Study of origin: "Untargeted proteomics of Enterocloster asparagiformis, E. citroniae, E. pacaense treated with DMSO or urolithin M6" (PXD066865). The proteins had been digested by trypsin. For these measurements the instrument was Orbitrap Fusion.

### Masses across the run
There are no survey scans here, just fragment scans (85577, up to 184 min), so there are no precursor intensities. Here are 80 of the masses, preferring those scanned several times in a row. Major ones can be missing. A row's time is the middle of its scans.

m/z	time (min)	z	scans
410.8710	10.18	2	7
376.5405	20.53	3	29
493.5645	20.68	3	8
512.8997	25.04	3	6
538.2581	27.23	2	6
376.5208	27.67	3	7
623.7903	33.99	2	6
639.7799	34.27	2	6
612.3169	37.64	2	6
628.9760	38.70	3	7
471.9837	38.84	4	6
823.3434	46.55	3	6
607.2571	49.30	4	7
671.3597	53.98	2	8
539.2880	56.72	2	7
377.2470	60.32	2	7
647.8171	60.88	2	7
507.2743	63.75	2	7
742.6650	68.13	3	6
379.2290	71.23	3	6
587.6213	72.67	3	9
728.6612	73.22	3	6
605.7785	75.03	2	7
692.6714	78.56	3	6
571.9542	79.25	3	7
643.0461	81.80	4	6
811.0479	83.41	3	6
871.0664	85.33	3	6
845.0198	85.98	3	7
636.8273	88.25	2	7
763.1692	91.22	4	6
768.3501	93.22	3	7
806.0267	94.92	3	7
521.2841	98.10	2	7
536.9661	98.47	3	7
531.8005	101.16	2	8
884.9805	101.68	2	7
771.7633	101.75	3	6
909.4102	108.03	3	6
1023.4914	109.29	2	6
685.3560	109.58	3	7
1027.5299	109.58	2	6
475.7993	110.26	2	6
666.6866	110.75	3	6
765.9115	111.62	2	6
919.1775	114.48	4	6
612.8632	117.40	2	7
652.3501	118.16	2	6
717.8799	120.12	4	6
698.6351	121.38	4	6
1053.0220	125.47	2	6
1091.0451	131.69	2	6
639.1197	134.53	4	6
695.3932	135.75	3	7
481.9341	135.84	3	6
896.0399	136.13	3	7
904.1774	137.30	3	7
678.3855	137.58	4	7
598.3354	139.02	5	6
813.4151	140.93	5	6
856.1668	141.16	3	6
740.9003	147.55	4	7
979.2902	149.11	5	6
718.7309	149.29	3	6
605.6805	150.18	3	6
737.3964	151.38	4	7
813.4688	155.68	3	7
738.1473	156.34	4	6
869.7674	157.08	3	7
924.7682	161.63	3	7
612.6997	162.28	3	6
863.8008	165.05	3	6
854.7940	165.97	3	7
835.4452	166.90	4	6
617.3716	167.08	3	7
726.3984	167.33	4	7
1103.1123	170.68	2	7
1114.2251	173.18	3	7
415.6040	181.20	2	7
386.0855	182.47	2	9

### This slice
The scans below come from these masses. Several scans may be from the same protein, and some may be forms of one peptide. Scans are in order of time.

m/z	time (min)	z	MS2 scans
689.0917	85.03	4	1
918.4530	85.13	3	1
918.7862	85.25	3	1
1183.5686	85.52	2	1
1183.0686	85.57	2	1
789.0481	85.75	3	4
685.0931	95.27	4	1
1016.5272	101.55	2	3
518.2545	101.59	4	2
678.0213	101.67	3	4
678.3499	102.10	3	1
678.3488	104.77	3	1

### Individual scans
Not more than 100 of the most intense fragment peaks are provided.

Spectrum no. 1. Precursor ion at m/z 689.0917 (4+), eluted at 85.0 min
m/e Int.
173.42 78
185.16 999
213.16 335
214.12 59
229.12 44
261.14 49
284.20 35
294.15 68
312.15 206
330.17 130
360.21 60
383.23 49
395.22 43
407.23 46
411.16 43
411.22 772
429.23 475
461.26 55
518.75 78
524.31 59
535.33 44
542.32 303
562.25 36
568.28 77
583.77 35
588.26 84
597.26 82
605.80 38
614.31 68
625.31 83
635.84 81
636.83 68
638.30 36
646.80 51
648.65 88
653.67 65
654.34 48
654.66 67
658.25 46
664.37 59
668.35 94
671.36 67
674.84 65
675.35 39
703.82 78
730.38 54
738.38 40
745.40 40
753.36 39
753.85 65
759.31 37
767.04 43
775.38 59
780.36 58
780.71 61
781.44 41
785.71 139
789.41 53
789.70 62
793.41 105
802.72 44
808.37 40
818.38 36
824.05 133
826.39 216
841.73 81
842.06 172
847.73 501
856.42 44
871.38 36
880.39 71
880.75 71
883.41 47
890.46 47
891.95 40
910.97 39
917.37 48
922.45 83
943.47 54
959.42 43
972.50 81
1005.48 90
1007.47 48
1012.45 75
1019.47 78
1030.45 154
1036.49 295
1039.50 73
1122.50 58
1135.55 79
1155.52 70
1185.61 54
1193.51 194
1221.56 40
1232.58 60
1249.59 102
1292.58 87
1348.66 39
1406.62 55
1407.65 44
Top candidate: LVADGGYGHTASLYVNVNEEEKIM(+15.99)K
Estimated confidence: high
Fragment annotation: 185.16 is a2, 213.16 is b2, 284.20 is b3, 294.15 is y2, 407.23 is y3, 518.75 is y8++, 535.33 is y4, 568.28 is y9++, 625.31 is y10++, 664.37 is y5, 674.84 is y11++, 785.71 is y21+++, 793.41 is y6, 824.05 is y22+++, 847.73 is y23+++, 856.42 is y14++, 880.75 is y24+++, 891.95 is y15++, 922.45 is y7, 972.50 is y8-CH4SO, 1019.47 is y8-NH3, 1036.49 is y8, 1039.50 is y18++, 1135.55 is y9, 1185.61 is y10-CH4SO, 1232.58 is y10-NH3, 1249.59 is y10, 1348.66 is y11

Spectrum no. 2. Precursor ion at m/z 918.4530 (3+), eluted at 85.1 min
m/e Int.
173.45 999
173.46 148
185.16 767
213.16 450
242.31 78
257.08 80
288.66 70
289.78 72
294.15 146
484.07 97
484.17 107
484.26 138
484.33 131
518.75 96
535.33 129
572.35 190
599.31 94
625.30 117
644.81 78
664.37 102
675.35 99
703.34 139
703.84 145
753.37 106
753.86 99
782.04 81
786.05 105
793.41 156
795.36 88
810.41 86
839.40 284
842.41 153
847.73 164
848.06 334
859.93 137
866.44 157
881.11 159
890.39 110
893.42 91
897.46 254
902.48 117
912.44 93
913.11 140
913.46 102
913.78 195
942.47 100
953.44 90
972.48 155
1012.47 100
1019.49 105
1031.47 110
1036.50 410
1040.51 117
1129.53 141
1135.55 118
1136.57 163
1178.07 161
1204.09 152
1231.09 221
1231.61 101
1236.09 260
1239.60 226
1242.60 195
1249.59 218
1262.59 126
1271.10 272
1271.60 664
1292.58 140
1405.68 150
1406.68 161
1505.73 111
Same neutral mass as scan 1, in a different charge state and at about the same time. The peaks in common include scan 1's y4, y5, y6, y8, y8++, y9, y10 and y10++.
Top candidate: LVADGGYGHTASLYVNVNEEEKIM(+15.99)K
Estimated confidence: high
Fragment annotation: 185.16 is a2, 213.16 is b2, 294.15 is y2, 518.75 is y8++, 535.33 is y4, 625.30 is y10++, 664.37 is y5, 703.34 is b14++, 703.84 is b14++ iso1, 793.41 is y6, 912.44 is prec-H2O+++, 942.47 is y16++, 953.44 is b10-H2O, 1019.49 is y8-NH3, 1036.50 is y8, 1129.53 is b12, 1135.55 is y9, 1178.07 is y21++, 1231.61 is y10-H2O, 1242.60 is b13, 1249.59 is y10, 1262.59 is y23-NH3++, 1271.10 is y23++, 1271.60 is y23++ iso1, 1405.68 is b14, 1406.68 is b14 iso1

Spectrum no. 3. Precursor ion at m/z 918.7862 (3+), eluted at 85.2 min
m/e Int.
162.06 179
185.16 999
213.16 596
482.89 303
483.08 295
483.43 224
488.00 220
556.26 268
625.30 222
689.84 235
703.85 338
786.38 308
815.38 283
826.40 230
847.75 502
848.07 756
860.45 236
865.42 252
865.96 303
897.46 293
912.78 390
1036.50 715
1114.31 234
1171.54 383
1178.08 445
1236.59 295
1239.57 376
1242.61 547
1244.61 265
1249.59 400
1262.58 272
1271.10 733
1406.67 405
Top candidate: LVADGGYGHTASLYVNVNEEEKIM(+15.99)K picked at isotope +1
Estimated confidence: low
Fragment annotation: 185.16 is a2, 213.16 is b2, 556.26 is b12-H2O++, 625.30 is y10++, 912.78 is prec-NH3+++, 1036.50 is y8, 1178.08 is y21++, 1242.61 is b13, 1249.59 is y10, 1262.58 is y23-NH3++, 1271.10 is y23++

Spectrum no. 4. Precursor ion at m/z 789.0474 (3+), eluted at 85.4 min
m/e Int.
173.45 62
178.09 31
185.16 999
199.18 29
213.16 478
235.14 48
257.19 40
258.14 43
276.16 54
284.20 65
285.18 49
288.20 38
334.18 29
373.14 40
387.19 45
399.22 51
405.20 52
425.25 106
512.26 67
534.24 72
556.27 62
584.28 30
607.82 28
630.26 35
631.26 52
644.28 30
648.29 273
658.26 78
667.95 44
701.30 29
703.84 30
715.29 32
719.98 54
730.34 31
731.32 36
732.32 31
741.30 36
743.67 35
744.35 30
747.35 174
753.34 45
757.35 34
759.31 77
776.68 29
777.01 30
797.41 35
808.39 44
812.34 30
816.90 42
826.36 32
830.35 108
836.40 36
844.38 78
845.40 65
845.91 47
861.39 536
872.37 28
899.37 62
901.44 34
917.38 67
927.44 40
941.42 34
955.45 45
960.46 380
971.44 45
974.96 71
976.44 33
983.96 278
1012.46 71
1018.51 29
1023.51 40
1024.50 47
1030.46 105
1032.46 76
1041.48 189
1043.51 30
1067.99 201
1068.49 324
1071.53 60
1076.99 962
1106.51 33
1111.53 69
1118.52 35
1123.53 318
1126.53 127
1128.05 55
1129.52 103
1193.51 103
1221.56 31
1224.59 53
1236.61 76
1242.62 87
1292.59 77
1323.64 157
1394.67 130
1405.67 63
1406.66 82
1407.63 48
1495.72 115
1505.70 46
Compared with scan 2, the neutral mass is about 388.22 Da lighter. Recurring here: that scan's b2, b12, b13 and b14. Moved by the same mass, divided by the ion's charge: that scan's y5 to 276.16 (y2 here), y6 to 405.20 (y3 here), y8 to 648.29 (y5 here), y10 to 861.39 (y7 here), y21++ to 983.96 (y18++ here).
Top candidate: LVADGGYGHTASLYVNVNEEEK
Estimated confidence: high
Fragment annotation: 185.16 is a2, 213.16 is b2, 258.14 is y2-H2O, 276.16 is y2, 284.20 is b3, 373.14 is int. NEE, 387.19 is y3-H2O, 399.22 is b4, 405.20 is y3, 534.24 is y4, 556.27 is b12-H2O++, 631.26 is y5-NH3, 648.29 is y5, 747.35 is y6, 808.39 is y14-NH3++, 816.90 is y14++, 836.40 is y15-H2O++, 844.38 is y7-NH3, 845.40 is y15++, 861.39 is y7, 955.45 is y17++, 960.46 is y8, 974.96 is y18-H2O++, 983.96 is y18++, 1024.50 is b11-H2O, 1032.46 is y19-H2O++, 1041.48 is y19++, 1067.99 is y20-H2O++, 1068.49 is y20-NH3++, 1076.99 is y20++, 1106.51 is y9-NH3, 1111.53 is b12-H2O, 1123.53 is y9, 1126.53 is y21++, 1129.52 is b12, 1224.59 is b13-H2O, 1236.61 is y10, 1242.62 is b13, 1323.64 is y11, 1394.67 is y12, 1405.67 is b14, 1495.72 is y13

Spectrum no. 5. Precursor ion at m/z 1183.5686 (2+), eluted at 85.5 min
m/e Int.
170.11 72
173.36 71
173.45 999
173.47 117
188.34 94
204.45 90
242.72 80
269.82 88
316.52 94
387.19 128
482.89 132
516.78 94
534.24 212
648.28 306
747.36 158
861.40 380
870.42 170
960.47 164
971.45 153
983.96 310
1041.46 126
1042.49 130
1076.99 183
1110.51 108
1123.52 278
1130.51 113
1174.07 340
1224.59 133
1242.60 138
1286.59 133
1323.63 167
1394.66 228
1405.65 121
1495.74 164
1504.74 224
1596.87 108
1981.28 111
Top candidate: LVADGGYGHTASLYVNVNEEEK picked at isotope +1
Estimated confidence: high
Fragment annotation: 387.19 is y3-H2O, 534.24 is y4, 648.28 is y5, 747.36 is y6, 861.40 is y7, 870.42 is b9, 960.47 is y8, 971.45 is b10, 983.96 is y18++, 1041.46 is y19++, 1042.49 is b11, 1076.99 is y20++, 1123.52 is y9, 1174.07 is prec-H2O++, 1224.59 is b13-H2O, 1242.60 is b13, 1323.63 is y11, 1394.66 is y12, 1405.65 is b14, 1495.74 is y13, 1504.74 is b15

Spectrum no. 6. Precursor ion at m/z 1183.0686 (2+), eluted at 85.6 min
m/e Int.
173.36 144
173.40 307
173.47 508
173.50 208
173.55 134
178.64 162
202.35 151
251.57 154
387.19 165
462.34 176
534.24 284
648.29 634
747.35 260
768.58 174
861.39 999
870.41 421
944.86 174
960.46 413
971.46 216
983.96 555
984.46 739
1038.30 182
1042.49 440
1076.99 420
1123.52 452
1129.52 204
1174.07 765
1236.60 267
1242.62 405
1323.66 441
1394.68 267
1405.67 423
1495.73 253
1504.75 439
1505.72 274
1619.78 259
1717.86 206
The same neutral mass as scan 4, at another charge and at about the same time. Shared peaks include that scan's y8, y9, y10, y11, y12, y13, y18++ and y20++.
Top candidate: LVADGGYGHTASLYVNVNEEEK
Estimated confidence: high
Fragment annotation: 387.19 is y3-H2O, 534.24 is y4, 648.29 is y5, 747.35 is y6, 861.39 is y7, 870.41 is b9, 960.46 is y8, 971.46 is b10, 983.96 is y18++, 984.46 is y18++ iso1, 1042.49 is b11, 1076.99 is y20++, 1123.52 is y9, 1129.52 is b12, 1174.07 is prec-H2O++, 1236.60 is y10, 1242.62 is b13, 1323.66 is y11, 1394.68 is y12, 1405.67 is b14, 1495.73 is y13, 1504.75 is b15, 1717.86 is b17

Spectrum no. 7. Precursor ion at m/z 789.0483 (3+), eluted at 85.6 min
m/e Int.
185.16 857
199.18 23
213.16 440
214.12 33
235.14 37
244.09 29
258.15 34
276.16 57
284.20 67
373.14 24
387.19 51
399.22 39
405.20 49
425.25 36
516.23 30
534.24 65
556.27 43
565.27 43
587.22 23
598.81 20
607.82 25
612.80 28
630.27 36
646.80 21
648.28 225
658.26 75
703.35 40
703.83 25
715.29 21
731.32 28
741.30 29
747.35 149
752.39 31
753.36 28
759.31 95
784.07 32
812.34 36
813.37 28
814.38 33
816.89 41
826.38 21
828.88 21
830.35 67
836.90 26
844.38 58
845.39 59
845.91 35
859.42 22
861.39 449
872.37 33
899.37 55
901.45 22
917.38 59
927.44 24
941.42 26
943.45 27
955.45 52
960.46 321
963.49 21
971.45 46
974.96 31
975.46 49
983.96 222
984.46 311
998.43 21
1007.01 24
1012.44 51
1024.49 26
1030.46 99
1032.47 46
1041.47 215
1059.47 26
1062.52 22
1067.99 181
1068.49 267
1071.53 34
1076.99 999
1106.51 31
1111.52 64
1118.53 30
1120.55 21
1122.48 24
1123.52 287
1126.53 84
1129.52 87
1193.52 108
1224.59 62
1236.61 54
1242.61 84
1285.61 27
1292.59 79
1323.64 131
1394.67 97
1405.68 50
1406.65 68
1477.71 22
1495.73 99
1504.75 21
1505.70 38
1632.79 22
The same neutral mass as scan 6, at another charge and at about the same time. Shared peaks include that scan's y8, y9, y10, y11, y12, y13, y18++ and y20++.
Top candidate: LVADGGYGHTASLYVNVNEEEK
Estimated confidence: high
Fragment annotation: 185.16 is a2, 213.16 is b2, 214.12 is int. VN, 244.09 is int. NE, 258.15 is y2-H2O, 276.16 is y2, 284.20 is b3, 373.14 is int. NEE, 387.19 is y3-H2O, 399.22 is b4, 405.20 is y3, 516.23 is y4-H2O, 534.24 is y4, 556.27 is b12-H2O++, 565.27 is b12++, 612.80 is b13-H2O++, 630.27 is y5-H2O, 648.28 is y5, 703.35 is b14++, 747.35 is y6, 816.89 is y14++, 836.90 is y15-NH3++, 844.38 is y7-NH3, 845.39 is y15++, 859.42 is b17++, 861.39 is y7, 943.45 is y8-NH3, 955.45 is y17++, 960.46 is y8, 971.45 is b10, 974.96 is y18-H2O++, 975.46 is y18-NH3++, 983.96 is y18++, 984.46 is y18++ iso1, 1024.49 is b11-H2O, 1032.47 is y19-H2O++, 1041.47 is y19++, 1067.99 is y20-H2O++, 1068.49 is y20-NH3++, 1076.99 is y20++, 1106.51 is y9-NH3, 1111.52 is b12-H2O, 1123.52 is y9, 1126.53 is y21++, 1129.52 is b12, 1224.59 is b13-H2O, 1236.61 is y10, 1242.61 is b13, 1323.64 is y11, 1394.67 is y12, 1405.68 is b14, 1477.71 is y13-H2O, 1495.73 is y13, 1504.75 is b15, 1632.79 is y14

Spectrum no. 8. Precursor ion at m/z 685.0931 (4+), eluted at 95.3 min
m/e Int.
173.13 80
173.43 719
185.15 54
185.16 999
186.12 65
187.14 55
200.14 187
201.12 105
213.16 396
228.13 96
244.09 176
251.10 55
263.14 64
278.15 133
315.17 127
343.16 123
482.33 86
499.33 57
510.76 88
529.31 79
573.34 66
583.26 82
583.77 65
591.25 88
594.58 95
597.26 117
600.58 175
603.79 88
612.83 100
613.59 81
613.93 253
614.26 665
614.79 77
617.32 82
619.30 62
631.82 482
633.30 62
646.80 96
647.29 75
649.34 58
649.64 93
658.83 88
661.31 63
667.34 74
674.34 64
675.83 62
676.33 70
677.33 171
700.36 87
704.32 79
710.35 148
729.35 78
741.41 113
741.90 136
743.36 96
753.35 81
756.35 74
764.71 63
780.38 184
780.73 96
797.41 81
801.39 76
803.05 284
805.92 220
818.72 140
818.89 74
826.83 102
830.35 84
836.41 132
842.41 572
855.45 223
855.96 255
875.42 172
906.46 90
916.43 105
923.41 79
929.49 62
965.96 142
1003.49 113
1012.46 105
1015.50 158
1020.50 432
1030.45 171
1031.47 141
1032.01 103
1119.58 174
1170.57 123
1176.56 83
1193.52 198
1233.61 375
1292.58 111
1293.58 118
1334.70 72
Compared with scan 2, the neutral mass is about 15.99 Da lighter. Recurring here: that scan's b2. Shifted by that mass, divided by the ion's charge: that scan's y2 to 278.15, y8 to 1020.50, y8++ to 510.76, y9 to 1119.58, y10 to 1233.61.
Top candidate: LVADGGYGHTASLYVNVNEEEKIMK
Estimated confidence: fairly high
Fragment annotation: 185.16 is a2, 213.16 is b2, 244.09 is int. ADG, 278.15 is y2, 343.16 is int. VNE, 510.76 is y8++, 617.32 is y10++, 676.33 is b7, 780.38 is y21+++, 801.39 is b16-NH3++, 818.72 is y22+++, 842.41 is y23+++, 875.42 is y24+++, 906.46 is y7, 1003.49 is y8-NH3, 1020.50 is y8, 1119.58 is y9, 1233.61 is y10

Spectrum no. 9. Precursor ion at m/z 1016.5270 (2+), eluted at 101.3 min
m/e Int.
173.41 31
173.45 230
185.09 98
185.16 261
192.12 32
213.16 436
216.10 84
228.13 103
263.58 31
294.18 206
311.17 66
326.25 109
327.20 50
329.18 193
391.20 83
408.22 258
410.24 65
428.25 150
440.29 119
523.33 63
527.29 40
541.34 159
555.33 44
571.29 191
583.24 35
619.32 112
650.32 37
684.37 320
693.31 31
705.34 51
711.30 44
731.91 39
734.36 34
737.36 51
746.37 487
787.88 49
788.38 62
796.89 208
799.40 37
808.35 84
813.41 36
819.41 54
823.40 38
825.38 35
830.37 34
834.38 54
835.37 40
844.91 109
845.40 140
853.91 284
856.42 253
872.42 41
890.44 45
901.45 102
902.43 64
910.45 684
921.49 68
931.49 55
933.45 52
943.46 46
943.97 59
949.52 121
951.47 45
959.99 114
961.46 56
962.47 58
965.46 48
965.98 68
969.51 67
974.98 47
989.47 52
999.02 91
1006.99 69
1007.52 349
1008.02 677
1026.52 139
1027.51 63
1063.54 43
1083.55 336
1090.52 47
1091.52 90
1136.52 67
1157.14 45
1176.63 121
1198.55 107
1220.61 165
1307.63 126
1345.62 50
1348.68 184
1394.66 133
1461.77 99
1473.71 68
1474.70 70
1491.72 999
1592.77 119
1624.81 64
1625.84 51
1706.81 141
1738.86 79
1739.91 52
Top candidate: IVINTPSSHGGIGDLYNFK
Estimated confidence: high
Fragment annotation: 185.09 is int. PS, 185.16 is a2, 213.16 is b2, 216.10 is int. NT, 228.13 is int. IN, 294.18 is y2, 311.17 is int. INT-H2O, 326.25 is b3, 327.20 is int. VIN, 329.18 is int. INT, 391.20 is y3-NH3, 408.22 is y3, 428.25 is int. VINT, 440.29 is b4, 523.33 is b5-H2O, 541.34 is b5, 571.29 is y4, 684.37 is y5, 737.36 is y14-H2O++, 746.37 is y14++, 787.88 is y15-H2O++, 788.38 is y15-NH3++, 796.89 is y15++, 799.40 is y6, 844.91 is y16-H2O++, 845.40 is y16-NH3++, 853.91 is y16++, 856.42 is y7, 901.45 is y17-H2O++, 910.45 is y17++, 931.49 is b9-H2O, 949.52 is b9, 951.47 is y18-NH3++, 959.99 is y18++, 969.51 is y8, 1007.52 is prec-H2O++, 1008.02 is prec-NH3++, 1026.52 is y9, 1083.55 is y10, 1176.63 is b12, 1220.61 is y11, 1307.63 is y12, 1348.68 is b14, 1394.66 is y13, 1461.77 is b15, 1473.71 is y14-H2O, 1474.70 is y14-NH3, 1491.72 is y14, 1592.77 is y15, 1706.81 is y16, 1738.86 is b17

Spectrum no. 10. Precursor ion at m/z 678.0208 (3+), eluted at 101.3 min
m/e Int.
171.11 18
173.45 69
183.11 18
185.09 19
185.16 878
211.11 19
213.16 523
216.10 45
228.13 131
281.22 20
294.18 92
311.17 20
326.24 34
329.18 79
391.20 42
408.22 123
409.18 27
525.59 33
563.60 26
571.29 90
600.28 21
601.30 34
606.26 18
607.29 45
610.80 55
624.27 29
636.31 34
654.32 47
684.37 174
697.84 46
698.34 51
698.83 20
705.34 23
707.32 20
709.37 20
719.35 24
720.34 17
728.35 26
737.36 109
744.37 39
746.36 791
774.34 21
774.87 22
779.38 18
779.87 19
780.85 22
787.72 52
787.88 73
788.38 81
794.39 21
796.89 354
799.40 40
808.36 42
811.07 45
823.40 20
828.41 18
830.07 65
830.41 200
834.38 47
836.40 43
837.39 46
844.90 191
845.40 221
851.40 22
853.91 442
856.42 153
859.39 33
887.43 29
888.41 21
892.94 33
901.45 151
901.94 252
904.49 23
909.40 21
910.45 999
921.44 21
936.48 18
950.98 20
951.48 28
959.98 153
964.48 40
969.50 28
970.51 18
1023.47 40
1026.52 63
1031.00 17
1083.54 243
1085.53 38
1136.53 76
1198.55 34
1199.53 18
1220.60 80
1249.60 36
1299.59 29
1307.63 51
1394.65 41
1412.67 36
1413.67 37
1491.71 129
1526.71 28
Same neutral mass as scan 9, in a different charge state and at about the same time. The peaks in common include scan 9's y12, y13, y14, y14++, y15++, y16++, y17++ and y18++.
Top candidate: IVINTPSSHGGIGDLYNFK
Estimated confidence: high
Fragment annotation: 171.11 is int. GI, 185.09 is int. PS, 185.16 is a2, 213.16 is b2, 216.10 is int. NT, 228.13 is int. IN, 294.18 is y2, 311.17 is int. INT-H2O, 326.24 is b3, 329.18 is int. INT, 391.20 is y3-NH3, 408.22 is y3, 409.18 is int. PSSH, 571.29 is y4, 610.80 is y11++, 654.32 is y12++, 684.37 is y5, 697.84 is y13++, 698.34 is y13++ iso1, 737.36 is y14-H2O++, 746.36 is y14++, 787.88 is y15-H2O++, 788.38 is y15-H2O++ iso1, 796.89 is y15++, 799.40 is y6, 844.90 is y16-H2O++, 845.40 is y16-NH3++, 853.91 is y16++, 856.42 is y7, 901.45 is y17-H2O++, 901.94 is y17-NH3++, 910.45 is y17++, 950.98 is y18-H2O++, 951.48 is y18-H2O++ iso1, 959.98 is y18++, 969.50 is y8, 1026.52 is y9, 1083.54 is y10, 1220.60 is y11, 1307.63 is y12, 1394.65 is y13, 1491.71 is y14

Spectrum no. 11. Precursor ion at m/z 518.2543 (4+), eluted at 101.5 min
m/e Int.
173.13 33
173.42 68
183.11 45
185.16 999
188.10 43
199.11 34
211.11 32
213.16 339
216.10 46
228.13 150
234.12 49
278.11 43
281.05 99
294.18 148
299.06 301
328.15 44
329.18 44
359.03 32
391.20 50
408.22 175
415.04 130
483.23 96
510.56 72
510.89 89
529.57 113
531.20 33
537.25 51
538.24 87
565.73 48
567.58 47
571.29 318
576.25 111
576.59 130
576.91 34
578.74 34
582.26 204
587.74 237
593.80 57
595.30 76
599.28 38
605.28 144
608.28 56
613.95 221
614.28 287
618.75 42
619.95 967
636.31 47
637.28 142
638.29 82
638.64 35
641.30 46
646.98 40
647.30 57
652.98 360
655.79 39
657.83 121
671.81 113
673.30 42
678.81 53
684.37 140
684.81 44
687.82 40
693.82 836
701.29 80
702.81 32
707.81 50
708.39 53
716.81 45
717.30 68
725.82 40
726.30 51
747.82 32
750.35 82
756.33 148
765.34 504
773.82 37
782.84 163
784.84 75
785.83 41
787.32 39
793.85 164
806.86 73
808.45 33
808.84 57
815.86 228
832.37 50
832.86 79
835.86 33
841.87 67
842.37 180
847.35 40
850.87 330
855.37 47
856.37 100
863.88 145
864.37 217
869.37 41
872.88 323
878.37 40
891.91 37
Compared with scan 10, the neutral mass is about 37.95 Da heavier. Shared peaks include scan 10's b2, y2, y3, y4 and y5. Shifted by that mass, divided by the ion's charge: scan 10's y12++ to 673.30, y13++ to 716.81, y14++ to 765.34, y15++ to 815.86, y16++ to 872.88.
Top candidate: IVINTPSSHGGIGDLYNFK with a calcium ion in place of two protons (+37.947 Da) (unlocalised)
Estimated confidence: fairly high
Fragment annotation: 185.16 is a2, 188.10 is int. NT-CO, 199.11 is int. TP, 213.16 is b2, 216.10 is int. NT, 228.13 is int. IN, 278.11 is int. YN, 294.18 is y2, 329.18 is int. INT, 391.20 is y3-NH3, 408.22 is y3, 510.56 is y14+++, 510.89 is y14+++ iso1, 571.29 is y4, 582.26 is y16+++, 619.95 is y17+++, 652.98 is y18+++, 673.30 is y12++, 684.37 is y5, 684.81 is b14-H2O++, 693.82 is b14++, 707.81 is y13-H2O++, 708.39 is b7-NH3, 716.81 is y13++, 756.33 is y14-H2O++, 765.34 is y14++, 806.86 is y15-H2O++, 815.86 is y15++, 863.88 is y16-H2O++, 864.37 is y16-NH3++, 872.88 is y16++

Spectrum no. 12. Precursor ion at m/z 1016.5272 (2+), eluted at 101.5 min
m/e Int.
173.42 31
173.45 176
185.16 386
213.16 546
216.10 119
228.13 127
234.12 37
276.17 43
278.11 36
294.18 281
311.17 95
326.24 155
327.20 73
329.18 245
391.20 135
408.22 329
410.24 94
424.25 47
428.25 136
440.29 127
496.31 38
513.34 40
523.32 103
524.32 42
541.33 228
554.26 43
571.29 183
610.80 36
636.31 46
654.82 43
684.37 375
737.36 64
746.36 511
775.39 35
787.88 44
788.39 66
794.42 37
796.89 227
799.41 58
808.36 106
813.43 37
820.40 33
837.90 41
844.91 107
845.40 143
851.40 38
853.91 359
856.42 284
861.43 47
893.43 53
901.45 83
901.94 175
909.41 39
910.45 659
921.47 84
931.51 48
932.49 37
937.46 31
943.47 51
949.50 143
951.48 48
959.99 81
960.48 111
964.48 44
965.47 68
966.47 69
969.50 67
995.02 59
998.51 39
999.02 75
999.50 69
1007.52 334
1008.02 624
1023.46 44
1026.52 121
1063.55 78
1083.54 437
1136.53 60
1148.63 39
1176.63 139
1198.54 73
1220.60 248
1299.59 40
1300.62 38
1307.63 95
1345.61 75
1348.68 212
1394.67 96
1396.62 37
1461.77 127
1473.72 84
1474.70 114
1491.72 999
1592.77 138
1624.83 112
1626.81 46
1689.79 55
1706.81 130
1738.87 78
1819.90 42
Same precursor as scan 9 and at about the same time. The peaks in common include that scan's y14, y14++, y15, y15++, y16, y16++, y17++ and y18++.
Top candidate: IVINTPSSHGGIGDLYNFK
Estimated confidence: high
Fragment annotation: 185.16 is a2, 213.16 is b2, 216.10 is int. NT, 228.13 is int. IN, 276.17 is y2-H2O, 278.11 is int. YN, 294.18 is y2, 311.17 is int. INT-H2O, 326.24 is b3, 327.20 is int. VIN, 329.18 is int. INT, 391.20 is y3-NH3, 408.22 is y3, 428.25 is int. VINT, 440.29 is b4, 513.34 is a5, 523.32 is b5-H2O, 541.33 is b5, 554.26 is y4-NH3, 571.29 is y4, 610.80 is y11++, 684.37 is y5, 737.36 is y14-H2O++, 746.36 is y14++, 787.88 is y15-H2O++, 788.39 is y15-H2O++ iso1, 796.89 is y15++, 844.91 is y16-H2O++, 845.40 is y16-NH3++, 853.91 is y16++, 856.42 is y7, 861.43 is b17-NH3++, 901.45 is y17-H2O++, 901.94 is y17-NH3++, 910.45 is y17++, 943.47 is b18++, 949.50 is b9, 959.99 is y18++, 960.48 is y18++ iso1, 969.50 is y8, 1007.52 is prec-H2O++, 1008.02 is prec-NH3++, 1026.52 is y9, 1063.55 is b11, 1083.54 is y10, 1148.63 is a12, 1176.63 is b12, 1220.60 is y11, 1307.63 is y12, 1348.68 is b14, 1394.67 is y13, 1461.77 is b15, 1473.72 is y14-H2O, 1474.70 is y14-NH3, 1491.72 is y14, 1592.77 is y15, 1624.83 is b16, 1689.79 is y16-NH3, 1706.81 is y16, 1738.87 is b17, 1819.90 is y17

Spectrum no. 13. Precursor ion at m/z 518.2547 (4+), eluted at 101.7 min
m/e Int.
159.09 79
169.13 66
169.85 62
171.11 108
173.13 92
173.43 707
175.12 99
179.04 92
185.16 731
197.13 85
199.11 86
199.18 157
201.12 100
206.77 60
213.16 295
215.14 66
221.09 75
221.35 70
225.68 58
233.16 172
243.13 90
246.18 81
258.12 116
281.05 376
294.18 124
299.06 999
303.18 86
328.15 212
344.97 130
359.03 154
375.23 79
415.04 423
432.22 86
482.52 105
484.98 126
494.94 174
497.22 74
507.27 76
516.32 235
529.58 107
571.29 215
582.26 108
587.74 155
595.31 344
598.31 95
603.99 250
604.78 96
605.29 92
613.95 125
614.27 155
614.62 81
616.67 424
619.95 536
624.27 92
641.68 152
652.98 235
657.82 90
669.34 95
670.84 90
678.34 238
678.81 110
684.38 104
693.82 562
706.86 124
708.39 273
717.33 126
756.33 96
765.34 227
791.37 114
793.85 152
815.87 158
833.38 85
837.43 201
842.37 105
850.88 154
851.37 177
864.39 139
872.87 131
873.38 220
Top candidate: IVINTPSSHGGIGDLYNFK plus a calcium ion in place of two protons (+37.947 Da), site not determined
Estimated confidence: low
Fragment annotation: 185.16 is a2, 213.16 is b2, 294.18 is y2, 571.29 is y4, 582.26 is y16+++, 619.95 is y17+++, 652.98 is y18+++, 684.38 is y5, 693.82 is b14++, 708.39 is b7-NH3, 756.33 is y14-H2O++, 765.34 is y14++, 815.87 is y15++, 872.87 is y16++, 873.38 is y16++ iso1

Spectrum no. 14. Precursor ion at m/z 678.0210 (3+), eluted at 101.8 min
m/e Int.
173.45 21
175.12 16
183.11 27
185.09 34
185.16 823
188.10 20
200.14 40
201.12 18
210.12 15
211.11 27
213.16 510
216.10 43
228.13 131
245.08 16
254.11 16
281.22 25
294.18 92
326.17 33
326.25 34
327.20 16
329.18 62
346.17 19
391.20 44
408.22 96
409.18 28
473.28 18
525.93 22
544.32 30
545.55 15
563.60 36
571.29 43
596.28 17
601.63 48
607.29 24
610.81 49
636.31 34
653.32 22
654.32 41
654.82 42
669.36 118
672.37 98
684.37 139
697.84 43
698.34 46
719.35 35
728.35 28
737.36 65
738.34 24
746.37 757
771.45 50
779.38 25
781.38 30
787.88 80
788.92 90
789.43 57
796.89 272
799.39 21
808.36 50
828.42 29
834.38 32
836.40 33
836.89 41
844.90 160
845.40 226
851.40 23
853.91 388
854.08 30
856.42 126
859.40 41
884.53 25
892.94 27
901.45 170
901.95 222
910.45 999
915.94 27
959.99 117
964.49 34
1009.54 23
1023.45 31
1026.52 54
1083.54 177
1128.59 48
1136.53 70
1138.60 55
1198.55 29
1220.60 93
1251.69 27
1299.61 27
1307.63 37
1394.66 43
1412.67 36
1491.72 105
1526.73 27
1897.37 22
Same precursor as scan 10 and at about the same time. Shared peaks include that scan's y13, y13++, y14, y14++, y15++, y16++, y17++ and y18++.
Top candidate: IVINTPSSHGGIGDLYNFK
Estimated confidence: high
Fragment annotation: 185.09 is int. PS, 185.16 is a2, 188.10 is int. NT-CO, 200.14 is int. IN-CO, 213.16 is b2, 216.10 is int. NT, 228.13 is int. IN, 294.18 is y2, 326.25 is b3, 327.20 is int. VIN, 329.18 is int. INT, 391.20 is y3-NH3, 408.22 is y3, 571.29 is y4, 610.81 is y11++, 654.32 is y12++, 654.82 is y12++ iso1, 684.37 is y5, 697.84 is y13++, 698.34 is y13++ iso1, 737.36 is y14-H2O++, 746.37 is y14++, 781.38 is y6-H2O, 787.88 is y15-H2O++, 796.89 is y15++, 799.39 is y6, 844.90 is y16-H2O++, 845.40 is y16-NH3++, 853.91 is y16++, 856.42 is y7, 901.45 is y17-H2O++, 901.95 is y17-NH3++, 910.45 is y17++, 959.99 is y18++, 1026.52 is y9, 1083.54 is y10, 1220.60 is y11, 1307.63 is y12, 1394.66 is y13, 1491.72 is y14

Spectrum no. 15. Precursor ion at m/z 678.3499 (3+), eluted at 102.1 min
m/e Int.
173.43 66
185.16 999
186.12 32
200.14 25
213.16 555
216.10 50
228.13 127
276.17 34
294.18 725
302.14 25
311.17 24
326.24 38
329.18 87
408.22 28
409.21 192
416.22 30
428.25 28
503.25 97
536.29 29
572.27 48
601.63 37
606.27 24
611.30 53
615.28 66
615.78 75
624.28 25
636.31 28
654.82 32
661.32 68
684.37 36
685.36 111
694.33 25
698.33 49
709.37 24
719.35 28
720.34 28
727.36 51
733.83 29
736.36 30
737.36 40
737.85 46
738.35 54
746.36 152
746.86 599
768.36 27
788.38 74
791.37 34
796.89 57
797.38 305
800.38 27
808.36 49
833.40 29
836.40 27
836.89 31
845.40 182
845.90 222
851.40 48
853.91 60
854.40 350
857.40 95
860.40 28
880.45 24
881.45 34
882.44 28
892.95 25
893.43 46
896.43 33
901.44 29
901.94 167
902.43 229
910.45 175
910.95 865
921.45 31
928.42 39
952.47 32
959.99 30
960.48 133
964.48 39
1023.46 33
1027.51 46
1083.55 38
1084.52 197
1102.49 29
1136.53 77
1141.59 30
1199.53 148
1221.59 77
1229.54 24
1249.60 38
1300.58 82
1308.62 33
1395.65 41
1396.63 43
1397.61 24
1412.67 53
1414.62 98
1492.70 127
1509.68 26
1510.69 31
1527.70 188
Compared with scan 14, the neutral mass is about 0.99 Da heavier. Recurring here: scan 14's b2, b3 and y2. Shifted by that mass: that scan's y3 to 409.21, y4 to 572.27, y5 to 685.36, y6 to 800.38, y7 to 857.40.
Top candidate: IVINTPSSHGGIGDLYN(+0.98)FK
Estimated confidence: high
Fragment annotation: 185.16 is a2, 200.14 is int. IN-CO, 213.16 is b2, 216.10 is int. NT, 228.13 is int. IN, 276.17 is y2-H2O, 294.18 is y2, 311.17 is int. INT-H2O, 326.24 is b3, 329.18 is int. INT, 409.21 is y3, 428.25 is int. VINT, 572.27 is y4, 611.30 is y11++, 654.82 is y12++, 685.36 is y5, 698.33 is y13++, 737.85 is y14-H2O++, 738.35 is y14-NH3++, 746.86 is y14++, 788.38 is y15-H2O++, 797.38 is y15++, 800.38 is y6, 845.40 is y16-H2O++, 845.90 is y16-NH3++, 854.40 is y16++, 857.40 is y7, 901.94 is y17-H2O++, 902.43 is y17-NH3++, 910.95 is y17++, 952.47 is y8-H2O, 960.48 is y18++, 1027.51 is y9, 1084.52 is y10, 1221.59 is y11, 1308.62 is y12, 1395.65 is y13, 1492.70 is y14

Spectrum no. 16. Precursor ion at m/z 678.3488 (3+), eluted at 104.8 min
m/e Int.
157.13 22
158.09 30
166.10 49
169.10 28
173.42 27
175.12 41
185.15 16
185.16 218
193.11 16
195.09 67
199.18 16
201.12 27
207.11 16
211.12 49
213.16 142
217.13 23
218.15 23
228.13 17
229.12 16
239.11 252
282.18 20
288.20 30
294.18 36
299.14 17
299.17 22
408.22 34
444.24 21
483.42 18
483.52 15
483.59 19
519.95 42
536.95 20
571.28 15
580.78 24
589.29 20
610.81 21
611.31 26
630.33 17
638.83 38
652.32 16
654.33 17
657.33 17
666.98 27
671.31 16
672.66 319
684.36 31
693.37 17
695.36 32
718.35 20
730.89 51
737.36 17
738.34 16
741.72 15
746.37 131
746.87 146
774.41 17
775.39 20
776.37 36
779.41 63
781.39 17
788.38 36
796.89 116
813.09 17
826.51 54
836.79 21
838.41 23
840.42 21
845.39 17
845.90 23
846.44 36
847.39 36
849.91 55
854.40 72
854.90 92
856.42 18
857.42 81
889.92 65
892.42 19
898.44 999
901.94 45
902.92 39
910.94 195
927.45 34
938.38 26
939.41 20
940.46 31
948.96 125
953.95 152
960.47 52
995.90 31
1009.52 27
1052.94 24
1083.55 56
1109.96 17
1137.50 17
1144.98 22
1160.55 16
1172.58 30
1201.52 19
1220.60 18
Same precursor as scan 15, but 3 min later. A modification may sit on another residue here, which would move the fragments between the two sites. Shared peaks include scan 15's b2, y2, y16++, y17++ and y18++.
Top candidate: IVIN(+0.98)TPSSHGGIGDLYNFK
Estimated confidence: high
Fragment annotation: 185.16 is a2, 213.16 is b2, 228.13 is int. GGI, 294.18 is y2, 408.22 is y3, 571.28 is y4, 610.81 is y11++, 611.31 is y11++ iso1, 654.33 is y12++, 684.36 is y5, 737.36 is y14-H2O++, 746.37 is y14++, 746.87 is y14++ iso1, 781.39 is y6-H2O, 788.38 is y15-NH3++, 796.89 is y15++, 838.41 is y7-H2O, 845.39 is y16-H2O++, 845.90 is y16-NH3++, 854.40 is y16++, 854.90 is y16++ iso1, 856.42 is y7, 901.94 is y17-H2O++, 910.94 is y17++, 960.47 is y18++, 1009.52 is y9-NH3, 1083.55 is y10, 1220.60 is y11

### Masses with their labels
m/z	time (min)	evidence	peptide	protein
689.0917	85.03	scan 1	LVADGGYGHTASLYVNVNEEEKIM(+15.99)K	adhE
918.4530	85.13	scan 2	LVADGGYGHTASLYVNVNEEEKIM(+15.99)K	adhE
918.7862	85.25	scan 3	LVADGGYGHTASLYVNVNEEEKIM(+15.99)K picked at isotope +1 (uncertain)	adhE, if the peptide is right
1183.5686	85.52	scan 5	LVADGGYGHTASLYVNVNEEEK picked at isotope +1	adhE
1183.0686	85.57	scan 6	LVADGGYGHTASLYVNVNEEEK	adhE
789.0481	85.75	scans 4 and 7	LVADGGYGHTASLYVNVNEEEK	adhE
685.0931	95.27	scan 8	LVADGGYGHTASLYVNVNEEEKIMK	adhE
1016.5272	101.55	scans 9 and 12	IVINTPSSHGGIGDLYNFK	adhE
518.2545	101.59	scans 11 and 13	IVINTPSSHGGIGDLYNFK plus a calcium ion in place of two protons (+37.947 Da), site not determined	adhE
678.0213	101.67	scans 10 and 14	IVINTPSSHGGIGDLYNFK	adhE
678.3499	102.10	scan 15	IVINTPSSHGGIGDLYN(+0.98)FK	adhE
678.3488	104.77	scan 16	IVIN(+0.98)TPSSHGGIGDLYNFK	adhE

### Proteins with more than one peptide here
- Scans 1, 2, 4, 5, 6, 7, 8, 9, 10, 11, 12, 14, 15 and 16: 3 peptides of Aldehyde-alcohol dehydrogenase (adhE, A0ABV1D561, Enterocloster hominis). These scans cover residues 367-391 and 401-419 of its 870 residues. Scans 3 and 13 may belong here too.